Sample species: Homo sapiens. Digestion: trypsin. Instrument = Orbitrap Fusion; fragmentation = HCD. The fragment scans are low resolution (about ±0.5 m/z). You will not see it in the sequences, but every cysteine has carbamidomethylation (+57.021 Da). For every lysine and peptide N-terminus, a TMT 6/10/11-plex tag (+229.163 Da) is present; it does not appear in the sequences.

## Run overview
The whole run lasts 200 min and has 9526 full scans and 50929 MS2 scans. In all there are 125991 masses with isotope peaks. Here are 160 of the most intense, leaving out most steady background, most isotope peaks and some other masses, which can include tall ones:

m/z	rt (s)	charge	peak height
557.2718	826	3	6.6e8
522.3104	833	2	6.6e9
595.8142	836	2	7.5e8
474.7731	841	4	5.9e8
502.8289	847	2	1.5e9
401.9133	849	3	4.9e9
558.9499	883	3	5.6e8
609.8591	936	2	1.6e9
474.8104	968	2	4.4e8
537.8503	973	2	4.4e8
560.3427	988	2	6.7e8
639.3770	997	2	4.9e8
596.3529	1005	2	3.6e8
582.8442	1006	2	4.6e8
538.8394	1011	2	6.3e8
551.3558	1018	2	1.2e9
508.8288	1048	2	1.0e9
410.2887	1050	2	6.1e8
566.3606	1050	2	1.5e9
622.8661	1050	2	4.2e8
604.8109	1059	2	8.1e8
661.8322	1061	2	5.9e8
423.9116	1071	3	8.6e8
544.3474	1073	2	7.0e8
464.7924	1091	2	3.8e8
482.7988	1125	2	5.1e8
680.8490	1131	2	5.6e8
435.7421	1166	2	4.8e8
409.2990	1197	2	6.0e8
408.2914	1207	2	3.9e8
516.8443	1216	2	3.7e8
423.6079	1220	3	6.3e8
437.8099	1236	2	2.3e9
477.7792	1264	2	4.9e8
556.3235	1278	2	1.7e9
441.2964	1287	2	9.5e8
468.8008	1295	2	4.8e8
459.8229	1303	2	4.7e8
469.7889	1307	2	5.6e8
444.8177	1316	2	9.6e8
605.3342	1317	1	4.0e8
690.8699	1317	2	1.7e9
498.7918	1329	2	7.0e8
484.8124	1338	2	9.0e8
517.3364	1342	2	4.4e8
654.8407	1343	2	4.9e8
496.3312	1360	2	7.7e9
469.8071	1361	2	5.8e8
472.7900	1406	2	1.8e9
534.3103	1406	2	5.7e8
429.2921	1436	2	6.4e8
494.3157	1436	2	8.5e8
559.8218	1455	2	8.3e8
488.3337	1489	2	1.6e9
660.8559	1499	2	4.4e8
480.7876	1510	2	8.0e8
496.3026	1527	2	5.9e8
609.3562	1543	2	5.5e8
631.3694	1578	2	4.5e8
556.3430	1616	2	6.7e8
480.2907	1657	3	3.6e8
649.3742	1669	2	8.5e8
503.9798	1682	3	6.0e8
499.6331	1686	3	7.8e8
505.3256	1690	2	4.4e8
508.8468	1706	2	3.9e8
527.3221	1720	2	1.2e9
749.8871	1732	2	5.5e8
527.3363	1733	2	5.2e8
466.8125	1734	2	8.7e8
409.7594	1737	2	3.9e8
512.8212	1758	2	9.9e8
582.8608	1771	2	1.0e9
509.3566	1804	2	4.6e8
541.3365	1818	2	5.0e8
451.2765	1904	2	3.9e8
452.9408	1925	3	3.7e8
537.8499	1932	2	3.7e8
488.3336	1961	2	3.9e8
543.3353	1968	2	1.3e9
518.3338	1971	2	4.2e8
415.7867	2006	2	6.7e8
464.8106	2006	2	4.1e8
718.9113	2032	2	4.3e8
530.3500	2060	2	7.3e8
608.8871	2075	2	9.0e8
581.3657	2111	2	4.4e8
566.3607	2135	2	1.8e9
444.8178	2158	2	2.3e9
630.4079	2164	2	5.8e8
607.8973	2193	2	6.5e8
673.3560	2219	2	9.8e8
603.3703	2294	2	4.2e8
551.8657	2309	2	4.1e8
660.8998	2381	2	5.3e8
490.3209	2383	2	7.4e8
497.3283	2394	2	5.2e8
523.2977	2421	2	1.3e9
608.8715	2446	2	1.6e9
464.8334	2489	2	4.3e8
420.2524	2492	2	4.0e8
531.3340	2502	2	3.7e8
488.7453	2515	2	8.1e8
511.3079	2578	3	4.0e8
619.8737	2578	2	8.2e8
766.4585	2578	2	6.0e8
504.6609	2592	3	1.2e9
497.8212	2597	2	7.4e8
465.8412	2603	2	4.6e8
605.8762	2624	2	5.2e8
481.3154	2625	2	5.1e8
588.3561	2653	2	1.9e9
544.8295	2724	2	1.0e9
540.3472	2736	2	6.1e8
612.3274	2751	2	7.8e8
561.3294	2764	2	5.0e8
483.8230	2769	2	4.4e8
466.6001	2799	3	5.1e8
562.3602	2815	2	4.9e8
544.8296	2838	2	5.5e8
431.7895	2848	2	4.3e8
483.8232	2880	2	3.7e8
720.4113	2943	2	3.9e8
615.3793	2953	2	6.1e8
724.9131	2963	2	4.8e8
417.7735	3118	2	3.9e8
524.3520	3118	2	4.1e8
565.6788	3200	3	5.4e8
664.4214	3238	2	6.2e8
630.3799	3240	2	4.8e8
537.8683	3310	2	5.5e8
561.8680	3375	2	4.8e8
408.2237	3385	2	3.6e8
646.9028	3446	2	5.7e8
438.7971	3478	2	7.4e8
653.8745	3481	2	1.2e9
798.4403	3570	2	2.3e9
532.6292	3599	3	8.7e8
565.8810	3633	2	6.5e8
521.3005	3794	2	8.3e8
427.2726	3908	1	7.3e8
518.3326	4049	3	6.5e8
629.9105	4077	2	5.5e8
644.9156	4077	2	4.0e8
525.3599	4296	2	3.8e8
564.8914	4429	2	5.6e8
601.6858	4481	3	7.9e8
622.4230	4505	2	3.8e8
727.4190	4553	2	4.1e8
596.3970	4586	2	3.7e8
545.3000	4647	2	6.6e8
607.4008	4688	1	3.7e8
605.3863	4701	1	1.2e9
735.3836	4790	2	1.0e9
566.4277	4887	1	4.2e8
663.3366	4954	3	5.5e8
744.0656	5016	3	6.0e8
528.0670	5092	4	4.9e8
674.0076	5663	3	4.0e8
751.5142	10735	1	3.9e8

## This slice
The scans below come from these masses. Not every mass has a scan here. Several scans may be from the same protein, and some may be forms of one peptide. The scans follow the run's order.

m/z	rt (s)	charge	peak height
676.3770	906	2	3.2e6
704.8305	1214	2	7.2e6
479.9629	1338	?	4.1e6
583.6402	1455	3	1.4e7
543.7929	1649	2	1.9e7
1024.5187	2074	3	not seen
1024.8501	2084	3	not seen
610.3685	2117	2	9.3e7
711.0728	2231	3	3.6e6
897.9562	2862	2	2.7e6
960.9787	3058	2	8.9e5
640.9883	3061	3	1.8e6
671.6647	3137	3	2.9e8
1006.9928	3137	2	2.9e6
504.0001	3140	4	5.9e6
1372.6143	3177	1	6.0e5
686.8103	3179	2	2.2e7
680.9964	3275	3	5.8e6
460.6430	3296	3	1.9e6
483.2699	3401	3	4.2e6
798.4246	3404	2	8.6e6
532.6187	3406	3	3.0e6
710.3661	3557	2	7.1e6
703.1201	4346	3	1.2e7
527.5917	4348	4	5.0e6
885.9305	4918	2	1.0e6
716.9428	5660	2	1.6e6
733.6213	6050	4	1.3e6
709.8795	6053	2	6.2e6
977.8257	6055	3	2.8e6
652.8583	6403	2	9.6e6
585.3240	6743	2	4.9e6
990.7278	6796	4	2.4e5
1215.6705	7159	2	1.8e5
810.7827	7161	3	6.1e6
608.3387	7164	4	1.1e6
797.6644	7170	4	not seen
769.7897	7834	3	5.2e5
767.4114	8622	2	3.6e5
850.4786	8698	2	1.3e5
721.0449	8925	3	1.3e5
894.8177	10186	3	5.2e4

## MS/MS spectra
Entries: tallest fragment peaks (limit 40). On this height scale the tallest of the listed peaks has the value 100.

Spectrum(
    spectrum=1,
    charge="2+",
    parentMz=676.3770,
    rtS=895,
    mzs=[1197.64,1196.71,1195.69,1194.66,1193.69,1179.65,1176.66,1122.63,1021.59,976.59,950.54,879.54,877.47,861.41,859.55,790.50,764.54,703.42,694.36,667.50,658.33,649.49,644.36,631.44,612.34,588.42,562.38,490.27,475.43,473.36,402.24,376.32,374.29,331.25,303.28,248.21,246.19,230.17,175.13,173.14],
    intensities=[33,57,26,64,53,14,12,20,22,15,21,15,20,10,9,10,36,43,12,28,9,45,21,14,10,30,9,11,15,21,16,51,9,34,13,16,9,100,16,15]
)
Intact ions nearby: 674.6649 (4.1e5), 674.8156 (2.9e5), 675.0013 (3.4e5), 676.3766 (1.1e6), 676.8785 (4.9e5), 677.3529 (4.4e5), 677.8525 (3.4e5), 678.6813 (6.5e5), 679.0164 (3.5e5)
Best hit: TAADDSSVK (high)
Source protein: Pre-mRNA-processing factor 19 (PRPF19, Q9UMS4)
What each peak is: 376.32 y1 | 475.43 y2 | 562.38 y3 | 649.49 y4 | 764.54 y5 | 879.54 y6 | 950.54 y7 | 1021.59 y8 | 331.25 b1 | 402.24 b2 | 473.36 b3 | 588.42 b4 | 703.42 b5 | 790.50 b6 | 877.47 b7 | 976.59 b8 | 631.44 y4-H2O | 859.55 b7-H2O | 303.28 a1 | 374.29 a2 | 667.50 p-H2O²⁺

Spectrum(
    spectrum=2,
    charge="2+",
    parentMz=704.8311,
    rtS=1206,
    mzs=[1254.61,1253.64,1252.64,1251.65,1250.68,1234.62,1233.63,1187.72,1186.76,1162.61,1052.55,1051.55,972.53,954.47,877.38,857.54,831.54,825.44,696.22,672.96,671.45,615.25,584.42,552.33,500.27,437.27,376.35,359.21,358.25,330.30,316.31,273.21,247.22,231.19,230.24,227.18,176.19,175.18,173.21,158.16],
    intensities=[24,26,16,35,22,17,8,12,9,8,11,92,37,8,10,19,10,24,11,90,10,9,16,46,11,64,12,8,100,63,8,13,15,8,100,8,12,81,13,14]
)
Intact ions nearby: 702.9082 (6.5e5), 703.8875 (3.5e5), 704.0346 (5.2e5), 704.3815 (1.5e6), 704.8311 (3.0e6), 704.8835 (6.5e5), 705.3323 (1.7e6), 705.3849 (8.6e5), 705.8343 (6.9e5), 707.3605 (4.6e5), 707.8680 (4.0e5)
Best hit: QPESADDFDR (high)
Source protein: Protein RRP5 homolog (PDCD11, Q14690)
What each peak is: 175.18 y1 | 437.27 y3 | 552.33 y4 | 825.44 y7 | 1051.55 y9 | 358.25 b1 | 584.42 b3 | 671.45 b4 | 857.54 b6 | 972.53 b7 | 1234.62 b9 | 158.16 y1-NH3 | 273.21 y2-NH3 | 330.30 a1 | 696.22 p-H2O²⁺ | 359.21 b1 13C | 1052.55 y9 13C

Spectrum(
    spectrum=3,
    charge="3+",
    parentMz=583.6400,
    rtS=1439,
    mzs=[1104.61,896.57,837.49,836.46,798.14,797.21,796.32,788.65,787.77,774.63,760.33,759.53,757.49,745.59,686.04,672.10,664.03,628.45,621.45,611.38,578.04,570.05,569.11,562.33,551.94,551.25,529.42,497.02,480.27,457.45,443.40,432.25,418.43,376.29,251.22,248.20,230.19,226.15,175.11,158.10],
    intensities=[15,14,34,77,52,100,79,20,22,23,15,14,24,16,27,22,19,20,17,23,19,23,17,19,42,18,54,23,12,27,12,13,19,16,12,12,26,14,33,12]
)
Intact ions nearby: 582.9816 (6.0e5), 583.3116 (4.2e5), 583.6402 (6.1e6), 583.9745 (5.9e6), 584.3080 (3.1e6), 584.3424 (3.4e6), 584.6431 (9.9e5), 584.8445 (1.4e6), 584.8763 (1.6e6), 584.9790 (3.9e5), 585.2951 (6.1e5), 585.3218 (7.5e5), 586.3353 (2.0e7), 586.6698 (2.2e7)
Best hit: GNQVERPQMTFGR (high)
Source protein: Protein SSX2 (SSX2, Q16385)
What each peak is: 175.11 y1 | 480.27 y4 | 611.38 y5 | 836.46 y7 | 529.42 b3 | 628.45 b4 | 757.49 b5 | 457.45 b6²⁺ | 570.05 b8²⁺ | 686.04 b10²⁺ | 759.53 b11²⁺ | 158.10 y1-NH3 | 1104.61 y9-NH3 | 896.57 b6-NH3 | 497.02 y8²⁺ or b7-H2O²⁺ | 578.04 p-H2O³⁺ | 837.49 y7 13C

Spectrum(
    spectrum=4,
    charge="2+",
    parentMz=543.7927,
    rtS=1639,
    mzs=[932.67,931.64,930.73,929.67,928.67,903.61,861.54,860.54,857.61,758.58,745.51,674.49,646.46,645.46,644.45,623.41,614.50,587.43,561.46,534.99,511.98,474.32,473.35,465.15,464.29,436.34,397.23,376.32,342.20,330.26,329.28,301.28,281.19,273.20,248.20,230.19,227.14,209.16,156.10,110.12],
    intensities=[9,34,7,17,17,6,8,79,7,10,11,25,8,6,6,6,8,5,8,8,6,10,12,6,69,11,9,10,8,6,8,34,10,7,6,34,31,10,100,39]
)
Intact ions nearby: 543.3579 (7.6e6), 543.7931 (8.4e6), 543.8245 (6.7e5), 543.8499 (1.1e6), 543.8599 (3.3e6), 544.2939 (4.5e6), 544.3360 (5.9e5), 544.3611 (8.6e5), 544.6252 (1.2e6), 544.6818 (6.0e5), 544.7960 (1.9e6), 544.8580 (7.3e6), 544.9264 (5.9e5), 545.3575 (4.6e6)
Best hit: AYPLADAH (high)
Source protein: NHP2-like protein 1 (SNU13, P55769)
What each peak is: 156.10 y1 | 227.14 y2 | 342.20 y3 | 623.41 y6 | 301.28 b1 | 464.29 b2 | 561.46 b3 | 674.49 b4 | 745.51 b5 | 860.54 b6 | 931.64 b7 | 209.16 y2-H2O | 273.20 a1 | 436.34 a2 | 646.46 a4 | 903.61 a7 | 534.99 p-H2O²⁺ | 110.12 H immonium | 465.15 b2 13C | 861.54 b6 13C | 932.67 b7 13C

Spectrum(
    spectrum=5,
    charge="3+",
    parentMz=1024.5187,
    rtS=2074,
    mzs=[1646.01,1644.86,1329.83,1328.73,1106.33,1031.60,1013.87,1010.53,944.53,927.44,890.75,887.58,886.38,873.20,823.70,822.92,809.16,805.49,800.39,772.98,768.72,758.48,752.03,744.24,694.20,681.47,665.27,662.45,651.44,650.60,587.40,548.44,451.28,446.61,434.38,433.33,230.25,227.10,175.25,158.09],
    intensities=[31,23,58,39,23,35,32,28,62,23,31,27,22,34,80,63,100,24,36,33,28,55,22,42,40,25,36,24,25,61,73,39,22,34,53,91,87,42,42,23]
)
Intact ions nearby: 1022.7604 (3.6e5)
Best hit: KPAEEGNDSEEVPEASGPQNDGK (high)
Source protein: Protein SSX2 (SSX2, Q16385)
What each peak is: 433.33 y2 | 548.44 y3 | 662.45 y4 | 887.58 y6 | 944.53 y7 | 1031.60 y8 | 1328.73 y11 | 665.27 y11²⁺ | 587.40 b1 | 650.60 b8²⁺ | 694.20 b9²⁺ | 758.48 b10²⁺ | 1644.86 b11 | 822.92 b11²⁺ | 927.44 y7-NH3

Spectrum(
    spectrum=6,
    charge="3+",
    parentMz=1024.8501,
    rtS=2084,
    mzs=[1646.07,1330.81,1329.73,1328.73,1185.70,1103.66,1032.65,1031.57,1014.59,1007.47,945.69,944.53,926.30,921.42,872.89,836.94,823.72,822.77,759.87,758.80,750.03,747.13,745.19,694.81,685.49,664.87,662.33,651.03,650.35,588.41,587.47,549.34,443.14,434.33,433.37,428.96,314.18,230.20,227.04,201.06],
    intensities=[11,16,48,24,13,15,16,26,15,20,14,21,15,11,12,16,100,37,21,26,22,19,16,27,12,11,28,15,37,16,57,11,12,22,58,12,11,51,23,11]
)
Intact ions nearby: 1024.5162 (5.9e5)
Relative to scan 5, this peptide measures about 0.99 Da heavier. Shared peaks include scan 5's b8²⁺, b10²⁺, y2, y4, y7, y8, y11 and y11²⁺.
Best hit: KPAEEGN(deam)DSEEVPEASGPQNDGK (medium); KPAEEGNDSEEVPEASGPQNDGK selected as M+1 (very low)
The extra dalton could be deamidation or an isotope peak.
Source protein: Protein SSX2 (SSX2, Q16385)
What each peak is (top candidate): 433.37 y2 | 662.33 y4 | 944.53 y7 | 1031.57 y8 | 1328.73 y11 | 664.87 y11²⁺ | 587.47 b1 | 443.14 b4²⁺ | 1185.70 b7 | 651.03 b8²⁺ | 694.81 b9²⁺ | 758.80 b10²⁺ | 823.72 b11²⁺ | 872.89 b12²⁺ | 921.42 b13²⁺ | 1014.59 y8-NH3 | 434.33 y2 13C | 588.41 b1 13C | 945.69 y7 13C | 1032.65 y8 13C

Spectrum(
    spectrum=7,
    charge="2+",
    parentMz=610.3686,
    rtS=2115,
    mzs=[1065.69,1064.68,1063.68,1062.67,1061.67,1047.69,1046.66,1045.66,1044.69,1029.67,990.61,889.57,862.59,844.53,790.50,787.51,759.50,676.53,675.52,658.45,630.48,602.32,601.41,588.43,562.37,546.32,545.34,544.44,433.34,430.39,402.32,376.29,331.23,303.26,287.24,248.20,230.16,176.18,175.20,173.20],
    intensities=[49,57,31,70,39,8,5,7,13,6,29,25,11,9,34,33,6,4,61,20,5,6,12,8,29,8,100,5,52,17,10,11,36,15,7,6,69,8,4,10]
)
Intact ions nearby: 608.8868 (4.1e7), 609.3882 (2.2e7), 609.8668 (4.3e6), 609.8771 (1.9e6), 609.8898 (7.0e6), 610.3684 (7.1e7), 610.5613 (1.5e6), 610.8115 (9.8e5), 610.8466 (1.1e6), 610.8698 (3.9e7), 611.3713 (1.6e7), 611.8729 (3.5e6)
Best hit: TVDIEGK (fairly high); TVDLEGK (very low)
Leucine and isoleucine cannot be told apart here.
Source protein: Ras-related protein Rab-13 (RAB13, P51153) (or a close relative)
What each peak is (top candidate): 376.29 y1 | 433.34 y2 | 562.37 y3 | 675.52 y4 | 790.50 y5 | 889.57 y6 | 331.23 b1 | 430.39 b2 | 545.34 b3 | 658.45 b4 | 787.51 b5 | 844.53 b6 | 544.44 y3-H2O | 303.26 a1 | 402.32 a2 | 630.48 a4 | 759.50 a5 | 601.41 p-H2O²⁺ | 546.32 b3 13C | 676.53 y4 13C

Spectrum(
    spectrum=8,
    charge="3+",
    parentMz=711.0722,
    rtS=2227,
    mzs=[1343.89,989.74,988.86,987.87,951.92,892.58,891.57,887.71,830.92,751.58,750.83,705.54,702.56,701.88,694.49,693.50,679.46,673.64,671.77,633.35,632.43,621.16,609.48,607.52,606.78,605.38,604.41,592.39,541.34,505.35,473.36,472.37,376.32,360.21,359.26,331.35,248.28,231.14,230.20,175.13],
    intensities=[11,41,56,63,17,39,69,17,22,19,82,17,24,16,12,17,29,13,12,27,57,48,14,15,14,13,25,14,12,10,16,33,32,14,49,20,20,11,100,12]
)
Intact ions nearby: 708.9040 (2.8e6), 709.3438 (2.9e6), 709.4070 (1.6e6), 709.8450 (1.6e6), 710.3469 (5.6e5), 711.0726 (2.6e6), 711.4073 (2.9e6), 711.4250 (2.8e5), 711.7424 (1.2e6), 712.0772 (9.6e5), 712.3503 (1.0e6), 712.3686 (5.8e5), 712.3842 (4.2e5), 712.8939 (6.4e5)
Best hit: ELCPPGKPTTSEK (high)
Source protein: Protein SSX2 (SSX2, Q16385)
What each peak is: 376.32 y1 | 505.35 y2 | 592.39 y3 | 693.50 y4 | 891.57 y6 | 701.88 y9²⁺ | 750.83 y10²⁺ | 830.92 y11²⁺ | 359.26 b1 | 472.37 b2 | 632.43 b3 | 621.16 b7²⁺ | 331.35 a1 | 604.41 a3 | 360.21 b1 13C | 633.35 b3 13C | 892.58 y6 13C

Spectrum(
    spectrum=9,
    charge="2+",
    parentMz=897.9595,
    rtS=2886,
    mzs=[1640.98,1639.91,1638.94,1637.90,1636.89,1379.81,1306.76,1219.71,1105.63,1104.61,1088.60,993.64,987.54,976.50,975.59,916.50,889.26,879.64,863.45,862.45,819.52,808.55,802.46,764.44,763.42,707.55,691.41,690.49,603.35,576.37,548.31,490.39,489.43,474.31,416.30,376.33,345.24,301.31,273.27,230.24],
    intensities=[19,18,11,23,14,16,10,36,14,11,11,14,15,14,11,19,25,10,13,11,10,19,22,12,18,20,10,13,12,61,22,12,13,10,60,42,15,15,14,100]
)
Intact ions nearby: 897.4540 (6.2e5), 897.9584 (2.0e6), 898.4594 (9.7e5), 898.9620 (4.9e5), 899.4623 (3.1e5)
Best hit: ADCPENATMSLK (high)
Source protein: Interferon-stimulated 20 kDa exonuclease-like 2 (ISG20L2, Q9H9L3)
What each peak is: 376.33 y1 | 489.43 y2 | 707.55 y4 | 808.55 y5 | 879.64 y6 | 993.64 y7 | 1219.71 y9 | 1379.81 y10 | 301.31 b1 | 416.30 b2 | 576.37 b3 | 802.46 b5 | 916.50 b6 | 987.54 b7 | 1088.60 b8 | 1306.76 b10 | 975.59 y7-H2O | 1104.61 y8-H2O | 1105.63 y8-NH3 | 273.27 a1 | 548.31 a3 | 690.49 y4-NH3 or y10²⁺ | 889.26 p-H2O²⁺

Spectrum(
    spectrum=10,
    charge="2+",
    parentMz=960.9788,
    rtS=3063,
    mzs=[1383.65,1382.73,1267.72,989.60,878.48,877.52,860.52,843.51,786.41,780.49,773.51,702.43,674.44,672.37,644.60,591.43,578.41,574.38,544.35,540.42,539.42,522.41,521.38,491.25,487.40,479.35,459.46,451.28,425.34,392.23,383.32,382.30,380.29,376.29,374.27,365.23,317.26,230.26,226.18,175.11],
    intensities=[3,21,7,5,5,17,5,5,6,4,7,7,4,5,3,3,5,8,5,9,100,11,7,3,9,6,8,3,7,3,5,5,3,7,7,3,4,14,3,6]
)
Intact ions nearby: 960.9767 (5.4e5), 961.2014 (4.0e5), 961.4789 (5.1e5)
Best hit: SGISQASEYDDPPGLR (high)
Source protein: CCR4-NOT transcription complex subunit 1 (CNOT1, A5YKK6)
What each peak is: 175.11 y1 | 539.42 y5 | 317.26 b1 | 374.27 b2 | 487.40 b3 | 574.38 b4 | 702.43 b5 | 773.51 b6 | 860.52 b7 | 989.60 b8 | 1267.72 b10 | 1382.73 b11 | 425.34 y4-NH3 | 521.38 y5-H2O | 522.41 y5-NH3 | 843.51 b7-NH3 | 459.46 a3 | 540.42 y5 13C | 1383.65 b11 13C

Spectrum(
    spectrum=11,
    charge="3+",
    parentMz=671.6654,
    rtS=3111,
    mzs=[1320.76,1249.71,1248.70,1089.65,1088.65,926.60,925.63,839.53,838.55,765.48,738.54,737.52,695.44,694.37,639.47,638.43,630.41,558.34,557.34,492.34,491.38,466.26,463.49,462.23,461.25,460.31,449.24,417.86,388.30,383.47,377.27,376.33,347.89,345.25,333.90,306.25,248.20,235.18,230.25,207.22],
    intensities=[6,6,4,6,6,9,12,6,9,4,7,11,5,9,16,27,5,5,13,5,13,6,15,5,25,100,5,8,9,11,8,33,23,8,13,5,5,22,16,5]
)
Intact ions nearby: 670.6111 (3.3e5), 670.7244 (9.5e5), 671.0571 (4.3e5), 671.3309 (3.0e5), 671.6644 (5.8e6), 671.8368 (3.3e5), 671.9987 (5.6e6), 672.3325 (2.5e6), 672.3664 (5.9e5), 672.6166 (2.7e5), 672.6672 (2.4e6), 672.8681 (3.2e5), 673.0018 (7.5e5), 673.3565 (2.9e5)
Best hit: DDPHACYSTVFDK (high)
Source protein: Albumin (ALB, P02769, Bos taurus), a common contaminant
What each peak is: 376.33 y1 | 491.38 y2 | 638.43 y3 | 737.52 y4 | 838.55 y5 | 925.63 y6 | 1088.65 y7 | 1248.70 y8 | 345.25 b1 | 460.31 b2 | 557.34 b3 | 694.37 b4 | 347.89 b4²⁺ | 765.48 b5 | 383.47 b5²⁺ | 463.49 y6²⁺ or b6²⁺ | 377.27 y1 13C | 461.25 b2 13C | 492.34 y2 13C | 558.34 b3 13C | 695.44 b4 13C | 839.53 y5 13C

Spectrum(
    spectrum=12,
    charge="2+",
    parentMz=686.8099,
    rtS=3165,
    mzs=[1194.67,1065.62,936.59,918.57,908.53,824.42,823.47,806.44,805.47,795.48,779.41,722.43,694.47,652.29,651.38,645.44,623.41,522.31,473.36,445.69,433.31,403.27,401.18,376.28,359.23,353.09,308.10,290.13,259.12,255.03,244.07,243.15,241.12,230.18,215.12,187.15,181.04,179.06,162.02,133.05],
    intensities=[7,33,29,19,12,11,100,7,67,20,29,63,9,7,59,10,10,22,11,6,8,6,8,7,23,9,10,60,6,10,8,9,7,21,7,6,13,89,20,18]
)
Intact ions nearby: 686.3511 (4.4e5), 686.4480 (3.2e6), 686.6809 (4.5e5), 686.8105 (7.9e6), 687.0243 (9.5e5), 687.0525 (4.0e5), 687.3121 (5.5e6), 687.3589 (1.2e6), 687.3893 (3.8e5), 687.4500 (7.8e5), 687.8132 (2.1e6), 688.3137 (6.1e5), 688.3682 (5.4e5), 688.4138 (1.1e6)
Best hit: EYEATLEEC (high)
Source protein: Albumin (ALB, P02769, Bos taurus), a common contaminant
What each peak is: 179.06 y1 | 308.10 y2 | 359.23 b1 | 522.31 b2 | 823.47 b5 | 936.59 b6 | 1065.62 b7 | 1194.67 b8 | 290.13 y2-H2O | 805.47 b5-H2O | 918.57 b6-H2O | 623.41 a3 | 694.47 a4 | 795.48 a5 | 908.53 a6 | 651.38 y5 or b3 | 722.43 y6 or b4 | 806.44 b5-H2O 13C | 824.42 b5 13C

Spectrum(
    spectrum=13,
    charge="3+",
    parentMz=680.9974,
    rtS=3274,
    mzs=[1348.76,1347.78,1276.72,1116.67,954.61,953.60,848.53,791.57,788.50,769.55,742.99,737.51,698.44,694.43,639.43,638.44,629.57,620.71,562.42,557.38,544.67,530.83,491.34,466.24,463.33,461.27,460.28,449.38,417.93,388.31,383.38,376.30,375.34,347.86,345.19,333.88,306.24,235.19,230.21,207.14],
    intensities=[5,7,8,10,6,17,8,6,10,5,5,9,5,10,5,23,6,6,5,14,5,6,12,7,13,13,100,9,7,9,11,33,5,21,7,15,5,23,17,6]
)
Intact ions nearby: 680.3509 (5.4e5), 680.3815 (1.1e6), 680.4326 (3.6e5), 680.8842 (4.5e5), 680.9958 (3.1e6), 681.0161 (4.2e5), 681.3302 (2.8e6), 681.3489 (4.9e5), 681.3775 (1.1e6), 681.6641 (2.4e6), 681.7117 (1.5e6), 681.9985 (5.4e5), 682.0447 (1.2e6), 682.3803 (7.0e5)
Relative to scan 11, the neutral mass is about 28.00 Da heavier. Shared peaks include scan 11's b3, b4, b4²⁺, b5²⁺, y1, y2, y3 and y4. Moved by the same mass: scan 11's y6 to 953.60, y7 to 1116.67, y8 to 1276.72.
Best hit: DDPHACYS(fo)TVFDK (low); DDPHACYST(fo)VFDK (very low)
Positional isomers that this scan does not fully resolve.
Source protein: Albumin (ALB, P02769, Bos taurus), a common contaminant
What each peak is (top candidate): 376.30 y1 | 491.34 y2 | 638.44 y3 | 737.51 y4 | 953.60 y6 | 1116.67 y7 | 1276.72 y8 | 1347.78 y9 | 742.99 y10²⁺ | 791.57 y11²⁺ | 345.19 b1 | 460.28 b2 | 557.38 b3 | 694.43 b4 | 347.86 b4²⁺ | 383.38 b5²⁺ | 463.33 b6²⁺ | 544.67 b7²⁺ | 461.27 b2 13C | 639.43 y3 13C | 954.61 y6 13C | 1348.76 y9 13C

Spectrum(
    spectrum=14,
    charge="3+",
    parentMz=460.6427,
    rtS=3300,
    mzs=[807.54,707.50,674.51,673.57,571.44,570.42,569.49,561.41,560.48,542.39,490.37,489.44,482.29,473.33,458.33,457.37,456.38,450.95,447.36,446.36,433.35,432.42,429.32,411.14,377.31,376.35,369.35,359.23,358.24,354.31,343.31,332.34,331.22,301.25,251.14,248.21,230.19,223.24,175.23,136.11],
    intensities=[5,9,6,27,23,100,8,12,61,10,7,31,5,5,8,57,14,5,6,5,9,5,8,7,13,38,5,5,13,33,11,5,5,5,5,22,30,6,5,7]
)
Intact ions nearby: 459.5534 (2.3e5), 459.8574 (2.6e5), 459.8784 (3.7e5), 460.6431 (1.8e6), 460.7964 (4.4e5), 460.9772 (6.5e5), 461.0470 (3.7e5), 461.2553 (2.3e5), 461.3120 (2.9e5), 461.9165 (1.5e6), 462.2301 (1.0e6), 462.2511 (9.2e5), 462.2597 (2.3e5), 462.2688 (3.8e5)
Best hit: VQLHLLAK (high)
Source protein: Coiled-coil domain-containing protein 73 (CCDC73, Q6ZRK6)
What each peak is: 376.35 y1 | 447.36 y2 | 560.48 y3 | 673.57 y4 | 457.37 b2 | 570.42 b3 | 707.50 b4 | 354.31 b4²⁺ | 358.24 y1-H2O | 301.25 a1 | 429.32 a2 or y2-H2O | 542.39 a3 or y3-H2O | 377.31 y1 13C | 561.41 y3 13C | 571.44 b3 13C | 674.51 y4 13C

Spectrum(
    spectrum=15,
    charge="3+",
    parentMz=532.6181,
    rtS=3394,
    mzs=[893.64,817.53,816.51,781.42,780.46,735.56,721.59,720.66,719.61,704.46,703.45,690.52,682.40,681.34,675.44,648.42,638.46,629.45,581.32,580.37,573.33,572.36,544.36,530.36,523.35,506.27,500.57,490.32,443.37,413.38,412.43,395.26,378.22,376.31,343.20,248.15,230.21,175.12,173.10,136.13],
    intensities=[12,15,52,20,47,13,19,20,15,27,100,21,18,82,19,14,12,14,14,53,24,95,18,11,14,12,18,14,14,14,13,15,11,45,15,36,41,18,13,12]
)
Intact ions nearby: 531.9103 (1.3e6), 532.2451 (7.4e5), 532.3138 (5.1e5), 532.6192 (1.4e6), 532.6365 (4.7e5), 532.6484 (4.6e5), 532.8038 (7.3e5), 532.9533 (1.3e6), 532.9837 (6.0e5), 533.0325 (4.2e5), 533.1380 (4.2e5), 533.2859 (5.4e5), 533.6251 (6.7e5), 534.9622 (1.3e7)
Best hit: VNEMIVTGQYGR (high)
Source protein: Large ribosomal subunit protein bL21m (MRPL21, Q7Z2W9)
What each peak is: 175.12 y1 | 395.26 y3 | 523.35 y4 | 580.37 y5 | 681.34 y6 | 780.46 y7 | 893.64 y8 | 443.37 b2 | 572.36 b3 | 703.45 b4 | 816.51 b5 | 378.22 y3-NH3 | 506.27 y4-NH3 | 544.36 a3 | 675.44 a4 | 136.13 Y immonium | 573.33 b3 13C | 581.32 y5 13C | 682.40 y6 13C | 704.46 b4 13C | 781.42 y7 13C | 817.53 b5 13C

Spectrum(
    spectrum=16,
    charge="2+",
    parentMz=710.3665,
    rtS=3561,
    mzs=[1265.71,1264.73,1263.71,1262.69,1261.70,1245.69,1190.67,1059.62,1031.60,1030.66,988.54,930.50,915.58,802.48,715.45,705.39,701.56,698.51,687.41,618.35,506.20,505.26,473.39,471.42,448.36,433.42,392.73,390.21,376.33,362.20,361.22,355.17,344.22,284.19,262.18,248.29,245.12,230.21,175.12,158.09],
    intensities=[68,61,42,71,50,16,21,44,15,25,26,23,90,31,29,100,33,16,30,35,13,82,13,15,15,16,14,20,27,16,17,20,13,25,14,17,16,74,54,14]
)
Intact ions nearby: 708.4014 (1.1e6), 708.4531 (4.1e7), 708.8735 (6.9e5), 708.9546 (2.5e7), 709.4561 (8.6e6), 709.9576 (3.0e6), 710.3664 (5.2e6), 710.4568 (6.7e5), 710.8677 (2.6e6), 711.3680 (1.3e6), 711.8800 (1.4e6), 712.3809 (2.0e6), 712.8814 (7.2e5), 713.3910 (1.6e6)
Best hit: CDLSPWAVSR (high)
Source protein: Ras-related protein Rab-7L1 (RAB29, O14966)
What each peak is: 175.12 y1 | 262.18 y2 | 361.22 y3 | 715.45 y6 | 802.48 y7 | 915.58 y8 | 1030.66 y9 | 390.21 b1 | 505.26 b2 | 705.39 b4 | 988.54 b6 | 1059.62 b7 | 1245.69 b9 | 158.09 y1-NH3 | 245.12 y2-NH3 | 344.22 y3-NH3 | 698.51 y6-NH3 | 392.73 y7-H2O²⁺ | 687.41 b4-H2O | 618.35 y5 or b3 | 701.56 p-H2O²⁺ | 506.20 b2 13C | 1031.60 y9 13C

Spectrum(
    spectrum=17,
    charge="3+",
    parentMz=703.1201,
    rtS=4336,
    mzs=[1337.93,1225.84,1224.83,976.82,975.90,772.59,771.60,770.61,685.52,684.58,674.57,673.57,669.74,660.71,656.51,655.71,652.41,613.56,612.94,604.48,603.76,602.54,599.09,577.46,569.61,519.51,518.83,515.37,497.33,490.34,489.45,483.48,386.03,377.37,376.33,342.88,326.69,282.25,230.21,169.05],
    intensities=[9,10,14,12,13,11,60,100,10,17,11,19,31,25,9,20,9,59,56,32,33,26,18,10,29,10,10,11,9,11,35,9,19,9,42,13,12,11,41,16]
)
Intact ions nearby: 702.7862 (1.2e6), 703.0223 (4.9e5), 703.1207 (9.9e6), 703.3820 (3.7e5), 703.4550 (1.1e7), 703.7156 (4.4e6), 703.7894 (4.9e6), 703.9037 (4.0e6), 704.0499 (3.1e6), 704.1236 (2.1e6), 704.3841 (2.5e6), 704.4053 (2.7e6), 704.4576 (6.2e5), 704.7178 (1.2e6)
Best hit: PKPPSATSIPAILK (high)
Source protein: Pre-mRNA-processing factor 19 (PRPF19, Q9UMS4)
What each peak is: 376.33 y1 | 489.45 y2 | 602.54 y3 | 673.57 y4 | 770.61 y5 | 386.03 y5²⁺ | 684.58 b2 | 342.88 b2²⁺ | 483.48 b5²⁺ | 518.83 b6²⁺ | 569.61 b7²⁺ | 1224.83 b8 | 612.94 b8²⁺ | 1337.93 b9 | 669.74 b9²⁺ | 660.71 b9-H2O²⁺ | 377.37 y1 13C | 490.34 y2 13C | 674.57 y4 13C | 685.52 b2 13C | 771.60 y5 13C | 1225.84 b8 13C

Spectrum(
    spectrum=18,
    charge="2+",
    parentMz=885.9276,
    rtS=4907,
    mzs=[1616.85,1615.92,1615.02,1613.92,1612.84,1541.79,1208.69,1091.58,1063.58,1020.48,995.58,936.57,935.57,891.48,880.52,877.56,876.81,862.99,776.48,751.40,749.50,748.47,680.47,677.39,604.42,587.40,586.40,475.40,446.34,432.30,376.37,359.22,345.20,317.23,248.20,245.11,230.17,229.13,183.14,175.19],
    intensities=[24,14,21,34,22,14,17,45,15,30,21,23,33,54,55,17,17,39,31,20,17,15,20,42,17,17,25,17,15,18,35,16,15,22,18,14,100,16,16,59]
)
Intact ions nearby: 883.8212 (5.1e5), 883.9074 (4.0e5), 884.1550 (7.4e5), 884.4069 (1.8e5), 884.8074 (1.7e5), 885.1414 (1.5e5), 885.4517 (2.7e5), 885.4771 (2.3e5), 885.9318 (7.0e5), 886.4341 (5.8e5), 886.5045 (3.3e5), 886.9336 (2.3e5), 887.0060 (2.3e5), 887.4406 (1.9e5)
Best hit: S(fo)SMNVDEAFSSLAR (low); SS(fo)MNVDEAFSSLAR (low)
Positional isomers that this scan does not fully resolve.
Source protein: Ras-related protein Rab-13 (RAB13, P51153)
What each peak is (top candidate): 175.19 y1 | 359.22 y3 | 446.34 y4 | 680.47 y6 | 751.40 y7 | 376.37 y7²⁺ | 880.52 y8 | 995.58 y9 | 1208.69 y11 | 345.20 b1 | 432.30 b2 | 677.39 b4 | 776.48 b5 | 891.48 b6 | 1020.48 b7 | 1091.58 b8 | 229.13 y2-NH3 | 317.23 a1 | 748.47 a5 | 1063.58 a8 | 876.81 p-H2O²⁺

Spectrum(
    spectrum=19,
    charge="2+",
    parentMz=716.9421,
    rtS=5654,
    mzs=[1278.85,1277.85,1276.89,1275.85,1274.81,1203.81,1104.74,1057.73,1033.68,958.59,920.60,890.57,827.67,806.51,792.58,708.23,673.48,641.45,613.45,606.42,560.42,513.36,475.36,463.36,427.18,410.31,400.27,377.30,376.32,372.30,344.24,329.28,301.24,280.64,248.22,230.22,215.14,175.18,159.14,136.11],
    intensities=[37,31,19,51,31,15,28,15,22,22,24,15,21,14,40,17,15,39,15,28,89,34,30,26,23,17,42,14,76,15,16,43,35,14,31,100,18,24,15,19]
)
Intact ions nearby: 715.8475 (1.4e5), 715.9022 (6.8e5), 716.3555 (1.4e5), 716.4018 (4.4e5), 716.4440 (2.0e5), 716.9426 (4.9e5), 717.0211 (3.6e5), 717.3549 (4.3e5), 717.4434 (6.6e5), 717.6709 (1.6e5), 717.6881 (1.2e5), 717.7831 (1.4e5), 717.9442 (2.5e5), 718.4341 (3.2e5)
Best hit: VALQWMVK (high)
Source protein: Symplekin (SYMPK, Q92797)
What each peak is: 376.32 y1 | 475.36 y2 | 606.42 y3 | 792.58 y4 | 920.60 y5 | 1033.68 y6 | 1104.74 y7 | 329.28 b1 | 400.27 b2 | 513.36 b3 | 641.45 b4 | 827.67 b5 | 958.59 b6 | 1057.73 b7 | 301.24 a1 | 372.30 a2 | 613.45 a4 | 708.23 p-H2O²⁺ | 159.14 W immonium | 377.30 y1 13C

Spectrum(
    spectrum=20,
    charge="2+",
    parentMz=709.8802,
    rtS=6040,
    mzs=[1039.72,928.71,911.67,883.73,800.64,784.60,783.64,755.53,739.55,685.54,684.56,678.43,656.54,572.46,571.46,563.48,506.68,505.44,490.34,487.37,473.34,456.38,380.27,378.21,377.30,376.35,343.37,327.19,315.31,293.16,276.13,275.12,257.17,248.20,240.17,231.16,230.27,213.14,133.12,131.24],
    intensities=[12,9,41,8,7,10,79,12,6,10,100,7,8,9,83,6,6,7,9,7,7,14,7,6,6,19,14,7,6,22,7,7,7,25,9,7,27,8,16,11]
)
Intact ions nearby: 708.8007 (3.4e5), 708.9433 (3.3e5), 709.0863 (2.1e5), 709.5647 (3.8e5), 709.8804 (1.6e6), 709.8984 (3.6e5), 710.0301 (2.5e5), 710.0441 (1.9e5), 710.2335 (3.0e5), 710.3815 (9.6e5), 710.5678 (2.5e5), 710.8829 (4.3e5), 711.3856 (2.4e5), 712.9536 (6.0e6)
Best hit: LLDLVQQSCN (high)
Source protein: NHP2-like protein 1 (SNU13, P55769)
What each peak is: 133.12 y1 | 293.16 y2 | 380.27 y3 | 343.37 b1 | 456.38 b2 | 571.46 b3 | 684.56 b4 | 783.64 b5 | 911.67 b6 | 1039.72 b7 | 275.12 y2-H2O | 490.34 y4-H2O | 315.31 a1 | 656.54 a4 | 883.73 a6 | 572.46 b3 13C | 685.54 b4 13C | 784.60 b5 13C

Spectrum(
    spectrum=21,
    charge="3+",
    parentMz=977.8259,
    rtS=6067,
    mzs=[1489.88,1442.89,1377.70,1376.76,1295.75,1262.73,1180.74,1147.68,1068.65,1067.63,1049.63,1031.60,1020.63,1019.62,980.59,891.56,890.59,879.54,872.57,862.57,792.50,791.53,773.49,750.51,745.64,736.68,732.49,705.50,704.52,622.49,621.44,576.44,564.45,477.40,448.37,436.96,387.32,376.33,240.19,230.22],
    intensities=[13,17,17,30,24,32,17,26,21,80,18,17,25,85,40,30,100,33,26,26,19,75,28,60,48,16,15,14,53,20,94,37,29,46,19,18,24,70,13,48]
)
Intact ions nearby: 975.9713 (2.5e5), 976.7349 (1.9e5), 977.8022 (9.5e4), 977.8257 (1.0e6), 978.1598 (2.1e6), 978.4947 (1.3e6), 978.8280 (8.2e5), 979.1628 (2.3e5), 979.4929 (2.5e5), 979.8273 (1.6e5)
Best hit: AFQQSVEQDNLFDISTEEGSTK (high)
Source protein: Protein RRP5 homolog (PDCD11, Q14690)
What each peak is: 376.33 y1 | 477.40 y2 | 564.45 y3 | 621.44 y4 | 750.51 y5 | 879.54 y6 | 980.59 y7 | 1067.63 y8 | 1180.74 y9 | 1295.75 y10 | 1442.89 y11 | 448.37 b2 | 576.44 b3 | 704.52 b4 | 791.53 b5 | 890.59 b6 | 1019.62 b7 | 1147.68 b8 | 1262.73 b9 | 1376.76 b10 | 1489.88 b11 | 745.64 b11²⁺ | 732.49 y5-H2O | 1049.63 y8-H2O | 773.49 b5-H2O | 872.57 b6-H2O | 736.68 b11-H2O²⁺ | 862.57 y6-NH3 or a6 | 622.49 y4 13C | 705.50 b4 13C | 792.50 b5 13C | 891.56 b6 13C | 1020.63 b7 13C | 1068.65 y8 13C | 1377.70 b10 13C

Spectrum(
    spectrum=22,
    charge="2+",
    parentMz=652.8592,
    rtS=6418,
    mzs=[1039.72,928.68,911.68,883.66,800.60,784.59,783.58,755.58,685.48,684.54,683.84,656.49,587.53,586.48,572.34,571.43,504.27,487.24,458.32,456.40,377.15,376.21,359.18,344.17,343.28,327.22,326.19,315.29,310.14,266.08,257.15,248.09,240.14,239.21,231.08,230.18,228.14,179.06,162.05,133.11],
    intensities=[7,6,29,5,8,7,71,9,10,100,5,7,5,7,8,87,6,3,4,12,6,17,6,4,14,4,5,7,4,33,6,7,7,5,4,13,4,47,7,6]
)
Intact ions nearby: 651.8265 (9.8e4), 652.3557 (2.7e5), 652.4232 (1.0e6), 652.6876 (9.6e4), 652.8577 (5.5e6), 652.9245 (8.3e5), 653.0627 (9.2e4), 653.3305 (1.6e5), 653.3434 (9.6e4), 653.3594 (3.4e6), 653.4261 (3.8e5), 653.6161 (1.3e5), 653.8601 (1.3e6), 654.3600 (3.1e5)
Compared with scan 20, this peptide measures about 114.04 Da lighter. The peaks in common include that scan's b1, b2, b3, b4, b5, b6 and b7. Shifted by that mass: that scan's y2 to 179.06 (y1 here), y3 to 266.08 (y2 here).
Best hit: LLDLVQQSC (high)
Source protein: NHP2-like protein 1 (SNU13, P55769)
What each peak is: 179.06 y1 | 266.08 y2 | 343.28 b1 | 456.40 b2 | 571.43 b3 | 684.54 b4 | 783.58 b5 | 911.68 b6 | 1039.72 b7 | 162.05 y1-NH3 | 248.09 y2-H2O | 376.21 y3-H2O | 504.27 y4-H2O | 315.29 a1 | 656.49 a4 | 755.58 a5 | 883.66 a6 | 572.34 b3 13C | 685.48 b4 13C | 784.59 b5 13C

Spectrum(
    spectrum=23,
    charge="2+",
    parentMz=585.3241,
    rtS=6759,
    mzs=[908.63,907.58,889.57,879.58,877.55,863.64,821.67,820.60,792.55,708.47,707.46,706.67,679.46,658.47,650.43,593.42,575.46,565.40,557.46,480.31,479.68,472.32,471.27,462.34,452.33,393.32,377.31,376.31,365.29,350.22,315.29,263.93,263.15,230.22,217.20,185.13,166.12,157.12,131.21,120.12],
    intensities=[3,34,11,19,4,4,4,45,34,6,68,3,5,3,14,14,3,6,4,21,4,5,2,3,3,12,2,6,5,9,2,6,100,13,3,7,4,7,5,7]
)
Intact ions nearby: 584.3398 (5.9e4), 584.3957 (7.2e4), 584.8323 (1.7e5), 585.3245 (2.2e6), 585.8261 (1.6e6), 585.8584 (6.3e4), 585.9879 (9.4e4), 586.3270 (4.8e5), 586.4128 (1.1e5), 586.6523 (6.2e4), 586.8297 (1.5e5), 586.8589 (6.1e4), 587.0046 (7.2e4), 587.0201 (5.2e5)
Best hit: YSIGGLSPF (high)
Source protein: Receptor-type tyrosine-protein phosphatase F (PTPRF, P10586)
What each peak is: 166.12 y1 | 263.15 y2 | 350.22 y3 | 393.32 b1 | 480.31 b2 | 593.42 b3 | 650.43 b4 | 707.46 b5 | 820.60 b6 | 907.58 b7 | 462.34 b2-H2O | 575.46 b3-H2O | 889.57 b7-H2O | 365.29 a1 | 452.33 a2 | 565.40 a3 | 679.46 a5 | 792.55 a6 | 879.58 a7 | 120.12 F immonium | 708.47 b5 13C | 821.67 b6 13C | 908.63 b7 13C

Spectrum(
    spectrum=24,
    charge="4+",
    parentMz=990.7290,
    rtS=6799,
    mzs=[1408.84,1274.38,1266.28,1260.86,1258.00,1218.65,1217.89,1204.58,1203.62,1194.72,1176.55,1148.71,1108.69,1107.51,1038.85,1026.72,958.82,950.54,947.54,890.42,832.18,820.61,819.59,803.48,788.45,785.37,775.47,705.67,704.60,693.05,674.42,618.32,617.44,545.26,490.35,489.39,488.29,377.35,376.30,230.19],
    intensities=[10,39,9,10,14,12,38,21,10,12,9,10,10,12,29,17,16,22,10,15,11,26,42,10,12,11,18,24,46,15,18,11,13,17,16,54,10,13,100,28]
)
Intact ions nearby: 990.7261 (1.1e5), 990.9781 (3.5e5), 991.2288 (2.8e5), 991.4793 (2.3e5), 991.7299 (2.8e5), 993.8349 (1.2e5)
Best hit: VTDET(fo)SGCSLTCAQFHPDGLIFGTGTMDSQIK (low); VTDETS(fo)GCSLTCAQFHPDGLIFGTGTMDSQIK (low)
Positional isomers that this scan does not fully resolve.
Source protein: Pre-mRNA-processing factor 19 (PRPF19, Q9UMS4)
What each peak is (top candidate): 376.30 y1 | 489.39 y2 | 617.44 y3 | 704.60 y4 | 819.59 y5 | 950.54 y6 | 545.26 b3 | 674.42 b4 | 803.48 b5 | 890.42 b6 | 947.54 b7 | 1107.51 b8 | 1026.72 b16²⁺ | 1217.89 b20²⁺ | 1274.38 b21²⁺ | 785.37 b5-H2O | 1176.55 b9-H2O | 775.47 a5 | 377.35 y1 13C | 490.35 y2 13C | 705.67 y4 13C | 820.61 y5 13C

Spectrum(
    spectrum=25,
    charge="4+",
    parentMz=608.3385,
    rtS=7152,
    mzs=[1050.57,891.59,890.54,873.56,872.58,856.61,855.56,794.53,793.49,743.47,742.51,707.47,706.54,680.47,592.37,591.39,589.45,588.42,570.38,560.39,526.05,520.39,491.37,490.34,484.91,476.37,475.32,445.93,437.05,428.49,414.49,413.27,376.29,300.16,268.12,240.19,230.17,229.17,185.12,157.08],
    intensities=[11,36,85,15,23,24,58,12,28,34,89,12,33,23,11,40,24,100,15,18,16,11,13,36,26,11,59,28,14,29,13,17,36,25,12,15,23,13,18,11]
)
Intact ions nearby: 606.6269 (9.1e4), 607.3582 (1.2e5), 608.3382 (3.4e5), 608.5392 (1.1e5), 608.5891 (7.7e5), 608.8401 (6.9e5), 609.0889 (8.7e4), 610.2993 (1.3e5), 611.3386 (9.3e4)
Best hit: SASIPGILALDLCPSDTNK (high)
Source protein: Pre-mRNA-processing factor 19 (PRPF19, Q9UMS4)
What each peak is: 376.29 y1 | 490.34 y2 | 591.39 y3 | 706.54 y4 | 793.49 y5 | 890.54 y6 | 445.93 y6²⁺ | 1050.57 y7 | 526.05 y7²⁺ | 475.32 b3 | 588.42 b4 | 742.51 b6 | 855.56 b7 | 428.49 b7²⁺ | 484.91 b8²⁺ | 520.39 b9²⁺ | 872.58 y6-H2O | 570.38 b4-H2O | 560.39 a4 | 476.37 b3 13C | 491.37 y2 13C | 589.45 b4 13C | 592.37 y3 13C | 707.47 y4 13C | 743.47 b6 13C | 794.53 y5 13C | 856.61 b7 13C | 891.59 y6 13C

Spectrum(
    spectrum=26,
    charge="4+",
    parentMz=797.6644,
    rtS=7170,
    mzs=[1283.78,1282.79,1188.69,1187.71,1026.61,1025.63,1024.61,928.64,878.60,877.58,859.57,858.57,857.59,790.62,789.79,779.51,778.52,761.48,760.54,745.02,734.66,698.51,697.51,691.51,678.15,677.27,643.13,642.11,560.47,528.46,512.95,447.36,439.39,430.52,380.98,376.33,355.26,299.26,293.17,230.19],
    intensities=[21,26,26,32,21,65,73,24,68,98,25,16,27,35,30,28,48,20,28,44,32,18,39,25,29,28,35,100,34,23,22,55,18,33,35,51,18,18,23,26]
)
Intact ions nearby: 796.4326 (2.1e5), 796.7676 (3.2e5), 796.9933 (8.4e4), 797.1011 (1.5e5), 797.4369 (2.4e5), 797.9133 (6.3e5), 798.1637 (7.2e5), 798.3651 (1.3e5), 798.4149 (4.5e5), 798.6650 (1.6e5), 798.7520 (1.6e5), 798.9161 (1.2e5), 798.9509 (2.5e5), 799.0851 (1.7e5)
Best hit: ALNYSVFYYEIQNAPEQACHLAK (high)
Source protein: 14-3-3 protein gamma (YWHAG, P61981)
What each peak is: 376.33 y1 | 447.36 y2 | 560.47 y3 | 697.51 y4 | 857.59 y5 | 928.64 y6 | 1282.79 y9 | 642.11 y9²⁺ | 734.66 y11²⁺ | 528.46 b3 | 691.51 b4 | 778.52 b5 | 877.58 b6 | 439.39 b6²⁺ | 1024.61 b7 | 512.95 b7²⁺ | 1187.71 b8 | 760.54 b5-H2O | 859.57 b6-H2O | 698.51 y4 13C | 779.51 b5 13C | 858.57 y5 13C | 878.60 b6 13C | 1188.69 b8 13C | 1283.78 y9 13C

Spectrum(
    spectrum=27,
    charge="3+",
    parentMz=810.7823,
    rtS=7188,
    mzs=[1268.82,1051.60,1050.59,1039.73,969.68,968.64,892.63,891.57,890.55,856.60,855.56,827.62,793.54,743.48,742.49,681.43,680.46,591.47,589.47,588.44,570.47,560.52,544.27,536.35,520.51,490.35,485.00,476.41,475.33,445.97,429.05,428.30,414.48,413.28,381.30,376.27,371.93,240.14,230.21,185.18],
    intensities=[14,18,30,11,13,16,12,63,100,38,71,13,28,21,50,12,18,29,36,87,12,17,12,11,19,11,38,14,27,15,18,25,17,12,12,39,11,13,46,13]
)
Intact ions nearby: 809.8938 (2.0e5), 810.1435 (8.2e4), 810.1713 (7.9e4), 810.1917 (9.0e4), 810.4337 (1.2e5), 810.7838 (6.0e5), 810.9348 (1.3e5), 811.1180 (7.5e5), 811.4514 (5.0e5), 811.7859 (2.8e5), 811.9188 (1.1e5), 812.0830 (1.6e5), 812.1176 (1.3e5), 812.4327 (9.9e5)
Same neutral mass as scan 25, at another charge. Shared peaks include that scan's b9²⁺, y1, y2, y3, y5, y6, y6²⁺ and y7.
Best hit: SASIPGILALDLCPSDTNK (high)
Source protein: Pre-mRNA-processing factor 19 (PRPF19, Q9UMS4)
What each peak is: 376.27 y1 | 490.35 y2 | 591.47 y3 | 793.54 y5 | 890.55 y6 | 445.97 y6²⁺ | 1050.59 y7 | 475.33 b3 | 588.44 b4 | 742.49 b6 | 371.93 b6²⁺ | 855.56 b7 | 428.30 b7²⁺ | 968.64 b8 | 485.00 b8²⁺ | 1039.73 b9 | 520.51 b9²⁺ | 570.47 b4-H2O | 827.62 a7 | 589.47 b4 13C | 743.48 b6 13C | 856.60 b7 13C | 891.57 y6 13C | 1051.60 y7 13C

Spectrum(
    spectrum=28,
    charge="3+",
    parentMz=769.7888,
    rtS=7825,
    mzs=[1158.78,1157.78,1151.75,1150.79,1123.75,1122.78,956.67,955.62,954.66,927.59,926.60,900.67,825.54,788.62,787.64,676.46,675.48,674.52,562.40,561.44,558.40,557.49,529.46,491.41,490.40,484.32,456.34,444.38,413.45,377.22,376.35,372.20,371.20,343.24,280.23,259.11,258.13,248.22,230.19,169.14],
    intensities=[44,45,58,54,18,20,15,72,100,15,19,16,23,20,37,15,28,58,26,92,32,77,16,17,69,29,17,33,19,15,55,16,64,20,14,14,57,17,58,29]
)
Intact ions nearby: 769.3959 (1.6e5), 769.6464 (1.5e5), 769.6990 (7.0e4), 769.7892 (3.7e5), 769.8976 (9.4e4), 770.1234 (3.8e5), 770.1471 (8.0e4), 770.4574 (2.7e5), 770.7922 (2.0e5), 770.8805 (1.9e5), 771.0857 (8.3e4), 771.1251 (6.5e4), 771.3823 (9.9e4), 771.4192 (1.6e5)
Best hit: LTLPNGEPVPCLLLANK (high)
Source protein: Ras-related protein Rab-7L1 (RAB29, O14966)
What each peak is: 376.35 y1 | 490.40 y2 | 561.44 y3 | 674.52 y4 | 787.64 y5 | 900.67 y6 | 1157.78 y8 | 343.24 b1 | 444.38 b2 | 557.49 b3 | 825.54 b6 | 413.45 b6²⁺ | 954.66 b7 | 1150.79 b9 | 529.46 a3 | 926.60 a7 | 1122.78 a9 | 377.22 y1 13C | 491.41 y2 13C | 558.40 b3 13C | 562.40 y3 13C | 675.48 y4 13C | 788.62 y5 13C | 955.62 b7 13C

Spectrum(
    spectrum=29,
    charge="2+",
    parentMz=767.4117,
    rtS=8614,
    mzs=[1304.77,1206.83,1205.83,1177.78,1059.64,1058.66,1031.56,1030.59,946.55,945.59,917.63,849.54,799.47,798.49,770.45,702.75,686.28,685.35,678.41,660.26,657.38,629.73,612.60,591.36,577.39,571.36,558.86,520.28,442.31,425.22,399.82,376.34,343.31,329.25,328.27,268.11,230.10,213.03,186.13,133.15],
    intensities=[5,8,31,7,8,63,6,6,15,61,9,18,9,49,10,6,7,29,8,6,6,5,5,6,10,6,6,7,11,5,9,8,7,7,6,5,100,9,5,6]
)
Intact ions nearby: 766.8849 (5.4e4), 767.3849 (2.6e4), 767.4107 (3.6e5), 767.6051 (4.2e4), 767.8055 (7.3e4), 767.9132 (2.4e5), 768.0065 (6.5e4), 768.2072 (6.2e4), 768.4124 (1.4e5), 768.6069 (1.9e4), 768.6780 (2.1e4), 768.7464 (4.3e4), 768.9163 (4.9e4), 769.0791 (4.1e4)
Best hit: PDENIFLFVPN (high)
Source protein: CDP-diacylglycerol--inositol 3-phosphatidyltransferase (CDIPT, O14735)
What each peak is: 133.15 y1 | 230.10 y2 | 329.25 y3 | 849.54 y7 | 442.31 b2 | 571.36 b3 | 685.35 b4 | 798.49 b5 | 945.59 b6 | 1058.66 b7 | 1205.83 b8 | 1304.77 b9 | 657.38 a4 | 770.45 a5 | 917.63 a6 | 1030.59 a7 | 1177.78 a8 | 686.28 b4 13C | 799.47 b5 13C | 1059.64 b7 13C | 1206.83 b8 13C

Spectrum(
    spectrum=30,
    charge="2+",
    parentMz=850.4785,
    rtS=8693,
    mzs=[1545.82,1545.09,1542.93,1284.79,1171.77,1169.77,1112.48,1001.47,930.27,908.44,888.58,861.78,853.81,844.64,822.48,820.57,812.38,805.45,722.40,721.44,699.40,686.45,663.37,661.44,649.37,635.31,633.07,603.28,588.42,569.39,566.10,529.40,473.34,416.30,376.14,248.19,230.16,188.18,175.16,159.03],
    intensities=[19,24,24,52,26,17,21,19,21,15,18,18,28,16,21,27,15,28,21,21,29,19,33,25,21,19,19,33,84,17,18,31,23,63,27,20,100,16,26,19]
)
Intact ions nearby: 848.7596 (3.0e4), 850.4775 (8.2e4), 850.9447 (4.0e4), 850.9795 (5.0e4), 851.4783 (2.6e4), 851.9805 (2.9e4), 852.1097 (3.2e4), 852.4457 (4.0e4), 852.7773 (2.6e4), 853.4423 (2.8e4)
Best hit: WLGLLNADGWIGR (high)
Source protein: Mannosyl-oligosaccharide glucosidase (MOGS, Q13724)
What each peak is: 175.16 y1 | 588.42 y5 | 888.58 y8 | 1001.47 y9 | 1171.77 y11 | 1284.79 y12 | 416.30 b1 | 529.40 b2 | 699.40 b4 | 1169.77 b9 | 686.45 y6-NH3 | 569.39 b3-NH3 | 159.03 W immonium

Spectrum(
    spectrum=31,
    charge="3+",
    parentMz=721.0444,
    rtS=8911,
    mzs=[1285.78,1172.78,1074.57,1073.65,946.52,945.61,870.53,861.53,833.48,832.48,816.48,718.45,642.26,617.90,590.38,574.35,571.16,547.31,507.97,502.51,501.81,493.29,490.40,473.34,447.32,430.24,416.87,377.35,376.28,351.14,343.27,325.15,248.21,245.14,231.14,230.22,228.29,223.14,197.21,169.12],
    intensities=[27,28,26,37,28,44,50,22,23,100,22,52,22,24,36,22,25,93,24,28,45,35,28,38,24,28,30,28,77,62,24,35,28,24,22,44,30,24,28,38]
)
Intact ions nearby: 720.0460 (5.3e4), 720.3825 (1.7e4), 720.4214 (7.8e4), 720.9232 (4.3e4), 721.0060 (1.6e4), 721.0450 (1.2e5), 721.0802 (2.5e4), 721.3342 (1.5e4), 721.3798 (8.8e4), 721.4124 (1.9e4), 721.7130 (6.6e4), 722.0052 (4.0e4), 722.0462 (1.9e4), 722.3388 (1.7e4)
Best hit: LSCQNLGAVLDDVPVQGF (high)
Source protein: Protein RRP5 homolog (PDCD11, Q14690)
What each peak is: 223.14 y2 | 351.14 y3 | 547.31 y5 | 343.27 b1 | 430.24 b2 | 590.38 b3 | 718.45 b4 | 832.48 b5 | 416.87 b5²⁺ | 945.61 b6 | 473.34 b6²⁺ | 501.81 b7²⁺ | 1073.65 b8 | 1172.78 b9 | 1285.78 b10 | 833.48 b5 13C | 946.52 b6 13C | 1074.57 b8 13C

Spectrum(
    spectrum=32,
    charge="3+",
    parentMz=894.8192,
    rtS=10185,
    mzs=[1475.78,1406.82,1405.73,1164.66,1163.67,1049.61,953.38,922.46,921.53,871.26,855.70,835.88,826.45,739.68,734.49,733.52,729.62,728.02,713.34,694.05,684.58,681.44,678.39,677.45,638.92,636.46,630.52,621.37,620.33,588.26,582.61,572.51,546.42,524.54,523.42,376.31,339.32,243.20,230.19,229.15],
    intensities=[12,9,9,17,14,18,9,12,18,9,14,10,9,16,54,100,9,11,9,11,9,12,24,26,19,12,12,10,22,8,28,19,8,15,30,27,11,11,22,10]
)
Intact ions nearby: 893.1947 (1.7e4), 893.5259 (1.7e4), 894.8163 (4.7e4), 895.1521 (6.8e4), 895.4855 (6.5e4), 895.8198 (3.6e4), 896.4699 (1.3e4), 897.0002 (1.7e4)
Best hit: ENFGPFQNLESLMNVPLFK (high)
Source protein: Transcription elongation factor, mitochondrial (TEFM, Q96QE5)
What each peak is: 376.31 y1 | 523.42 y2 | 636.46 y3 | 733.52 y4 | 620.33 b3 | 677.45 b4 | 339.32 b4²⁺ | 921.53 b6 | 1049.61 b7 | 1163.67 b8 | 638.92 b9²⁺ | 1405.73 b10 | 1475.78 b11-NH3 | 621.37 b3 13C | 734.49 y4 13C | 922.46 b6 13C

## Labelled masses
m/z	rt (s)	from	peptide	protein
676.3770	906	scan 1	TAADDSSVK	PRPF19
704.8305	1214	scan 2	QPESADDFDR	PDCD11
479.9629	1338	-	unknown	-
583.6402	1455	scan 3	GNQVERPQMTFGR	SSX2
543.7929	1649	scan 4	AYPLADAH	SNU13
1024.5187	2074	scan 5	KPAEEGNDSEEVPEASGPQNDGK	SSX2
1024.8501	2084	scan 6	KPAEEGN(deam)DSEEVPEASGPQNDGK (uncertain)	SSX2
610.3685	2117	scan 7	TVDIEGK	RAB13 (or a close relative)
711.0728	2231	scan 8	ELCPPGKPTTSEK	SSX2
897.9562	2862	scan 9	ADCPENATMSLK	ISG20L2
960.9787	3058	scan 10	SGISQASEYDDPPGLR	CNOT1
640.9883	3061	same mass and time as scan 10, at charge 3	SGISQASEYDDPPGLR	CNOT1
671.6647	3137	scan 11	DDPHACYSTVFDK	ALB of Bos taurus, a contaminant
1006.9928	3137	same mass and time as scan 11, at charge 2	DDPHACYSTVFDK	ALB of Bos taurus, a contaminant
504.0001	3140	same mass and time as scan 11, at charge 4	DDPHACYSTVFDK	ALB of Bos taurus, a contaminant
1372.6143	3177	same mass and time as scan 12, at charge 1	EYEATLEEC	ALB of Bos taurus, a contaminant
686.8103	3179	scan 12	EYEATLEEC	ALB of Bos taurus, a contaminant
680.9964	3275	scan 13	DDPHACYS(fo)TVFDK (site uncertain)	ALB of Bos taurus, a contaminant
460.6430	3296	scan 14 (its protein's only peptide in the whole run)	VQLHLLAK	CCDC73 (rests on one peptide)
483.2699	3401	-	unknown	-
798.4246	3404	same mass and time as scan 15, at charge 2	VNEMIVTGQYGR	MRPL21
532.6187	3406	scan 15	VNEMIVTGQYGR	MRPL21
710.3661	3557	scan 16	CDLSPWAVSR	RAB29
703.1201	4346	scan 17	PKPPSATSIPAILK	PRPF19
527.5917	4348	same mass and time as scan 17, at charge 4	PKPPSATSIPAILK	PRPF19
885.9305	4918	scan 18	S(fo)SMNVDEAFSSLAR (site uncertain)	RAB13
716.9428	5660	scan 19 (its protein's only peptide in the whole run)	VALQWMVK	SYMPK (rests on one peptide)
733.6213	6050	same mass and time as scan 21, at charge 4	AFQQSVEQDNLFDISTEEGSTK	PDCD11
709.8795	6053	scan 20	LLDLVQQSCN	SNU13
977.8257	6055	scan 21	AFQQSVEQDNLFDISTEEGSTK	PDCD11
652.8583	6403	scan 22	LLDLVQQSC	SNU13
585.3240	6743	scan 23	YSIGGLSPF	PTPRF
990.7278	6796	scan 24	VTDET(fo)SGCSLTCAQFHPDGLIFGTGTMDSQIK (site uncertain)	PRPF19
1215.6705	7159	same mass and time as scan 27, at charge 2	SASIPGILALDLCPSDTNK	PRPF19
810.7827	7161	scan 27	SASIPGILALDLCPSDTNK	PRPF19
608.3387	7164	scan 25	SASIPGILALDLCPSDTNK	PRPF19
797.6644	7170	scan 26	ALNYSVFYYEIQNAPEQACHLAK	YWHAG
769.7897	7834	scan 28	LTLPNGEPVPCLLLANK	RAB29
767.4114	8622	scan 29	PDENIFLFVPN	CDIPT
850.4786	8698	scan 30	WLGLLNADGWIGR	MOGS
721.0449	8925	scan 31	LSCQNLGAVLDDVPVQGF	PDCD11
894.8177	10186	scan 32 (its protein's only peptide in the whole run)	ENFGPFQNLESLMNVPLFK	TEFM (rests on one peptide)

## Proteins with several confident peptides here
- Scans 1, 17, 24, 25 and 27: 4 peptides of Pre-mRNA-processing factor 19 (PRPF19, Q9UMS4). These scans cover residues 63-76, 218-236, 344-375 and 409-417 of its 504 residues.
- Scans 2, 21 and 31: 3 peptides of Protein RRP5 homolog (PDCD11, Q14690). These scans cover residues 22-43, 359-376 and 1601-1610 of its 1871 residues.
- Scans 3, 5, 6 and 8: 3 peptides of Protein SSX2 (SSX2, Q16385). These scans cover residues 91-103 and 115-150 of its 188 residues.
- Scans 4, 20 and 22: 3 peptides of NHP2-like protein 1 (SNU13, P55769). These scans cover residues 10-17 and 22-31 of its 128 residues.
- Scans 7 and 18: 2 peptides of Ras-related protein Rab-13 (RAB13, P51153). These scans cover residues 49-55 and 154-167 of its 203 residues. 1 of the peptides could also come from a close relative.
- Scans 11, 12 and 13: 2 peptides of Albumin (ALB, P02769, Bos taurus), a common contaminant. These scans cover residues 375-383 and 387-399 of its 607 residues.
- Scans 16 and 28: 2 peptides of Ras-related protein Rab-7L1 (RAB29, O14966). These scans cover residues 110-136 of its 203 residues.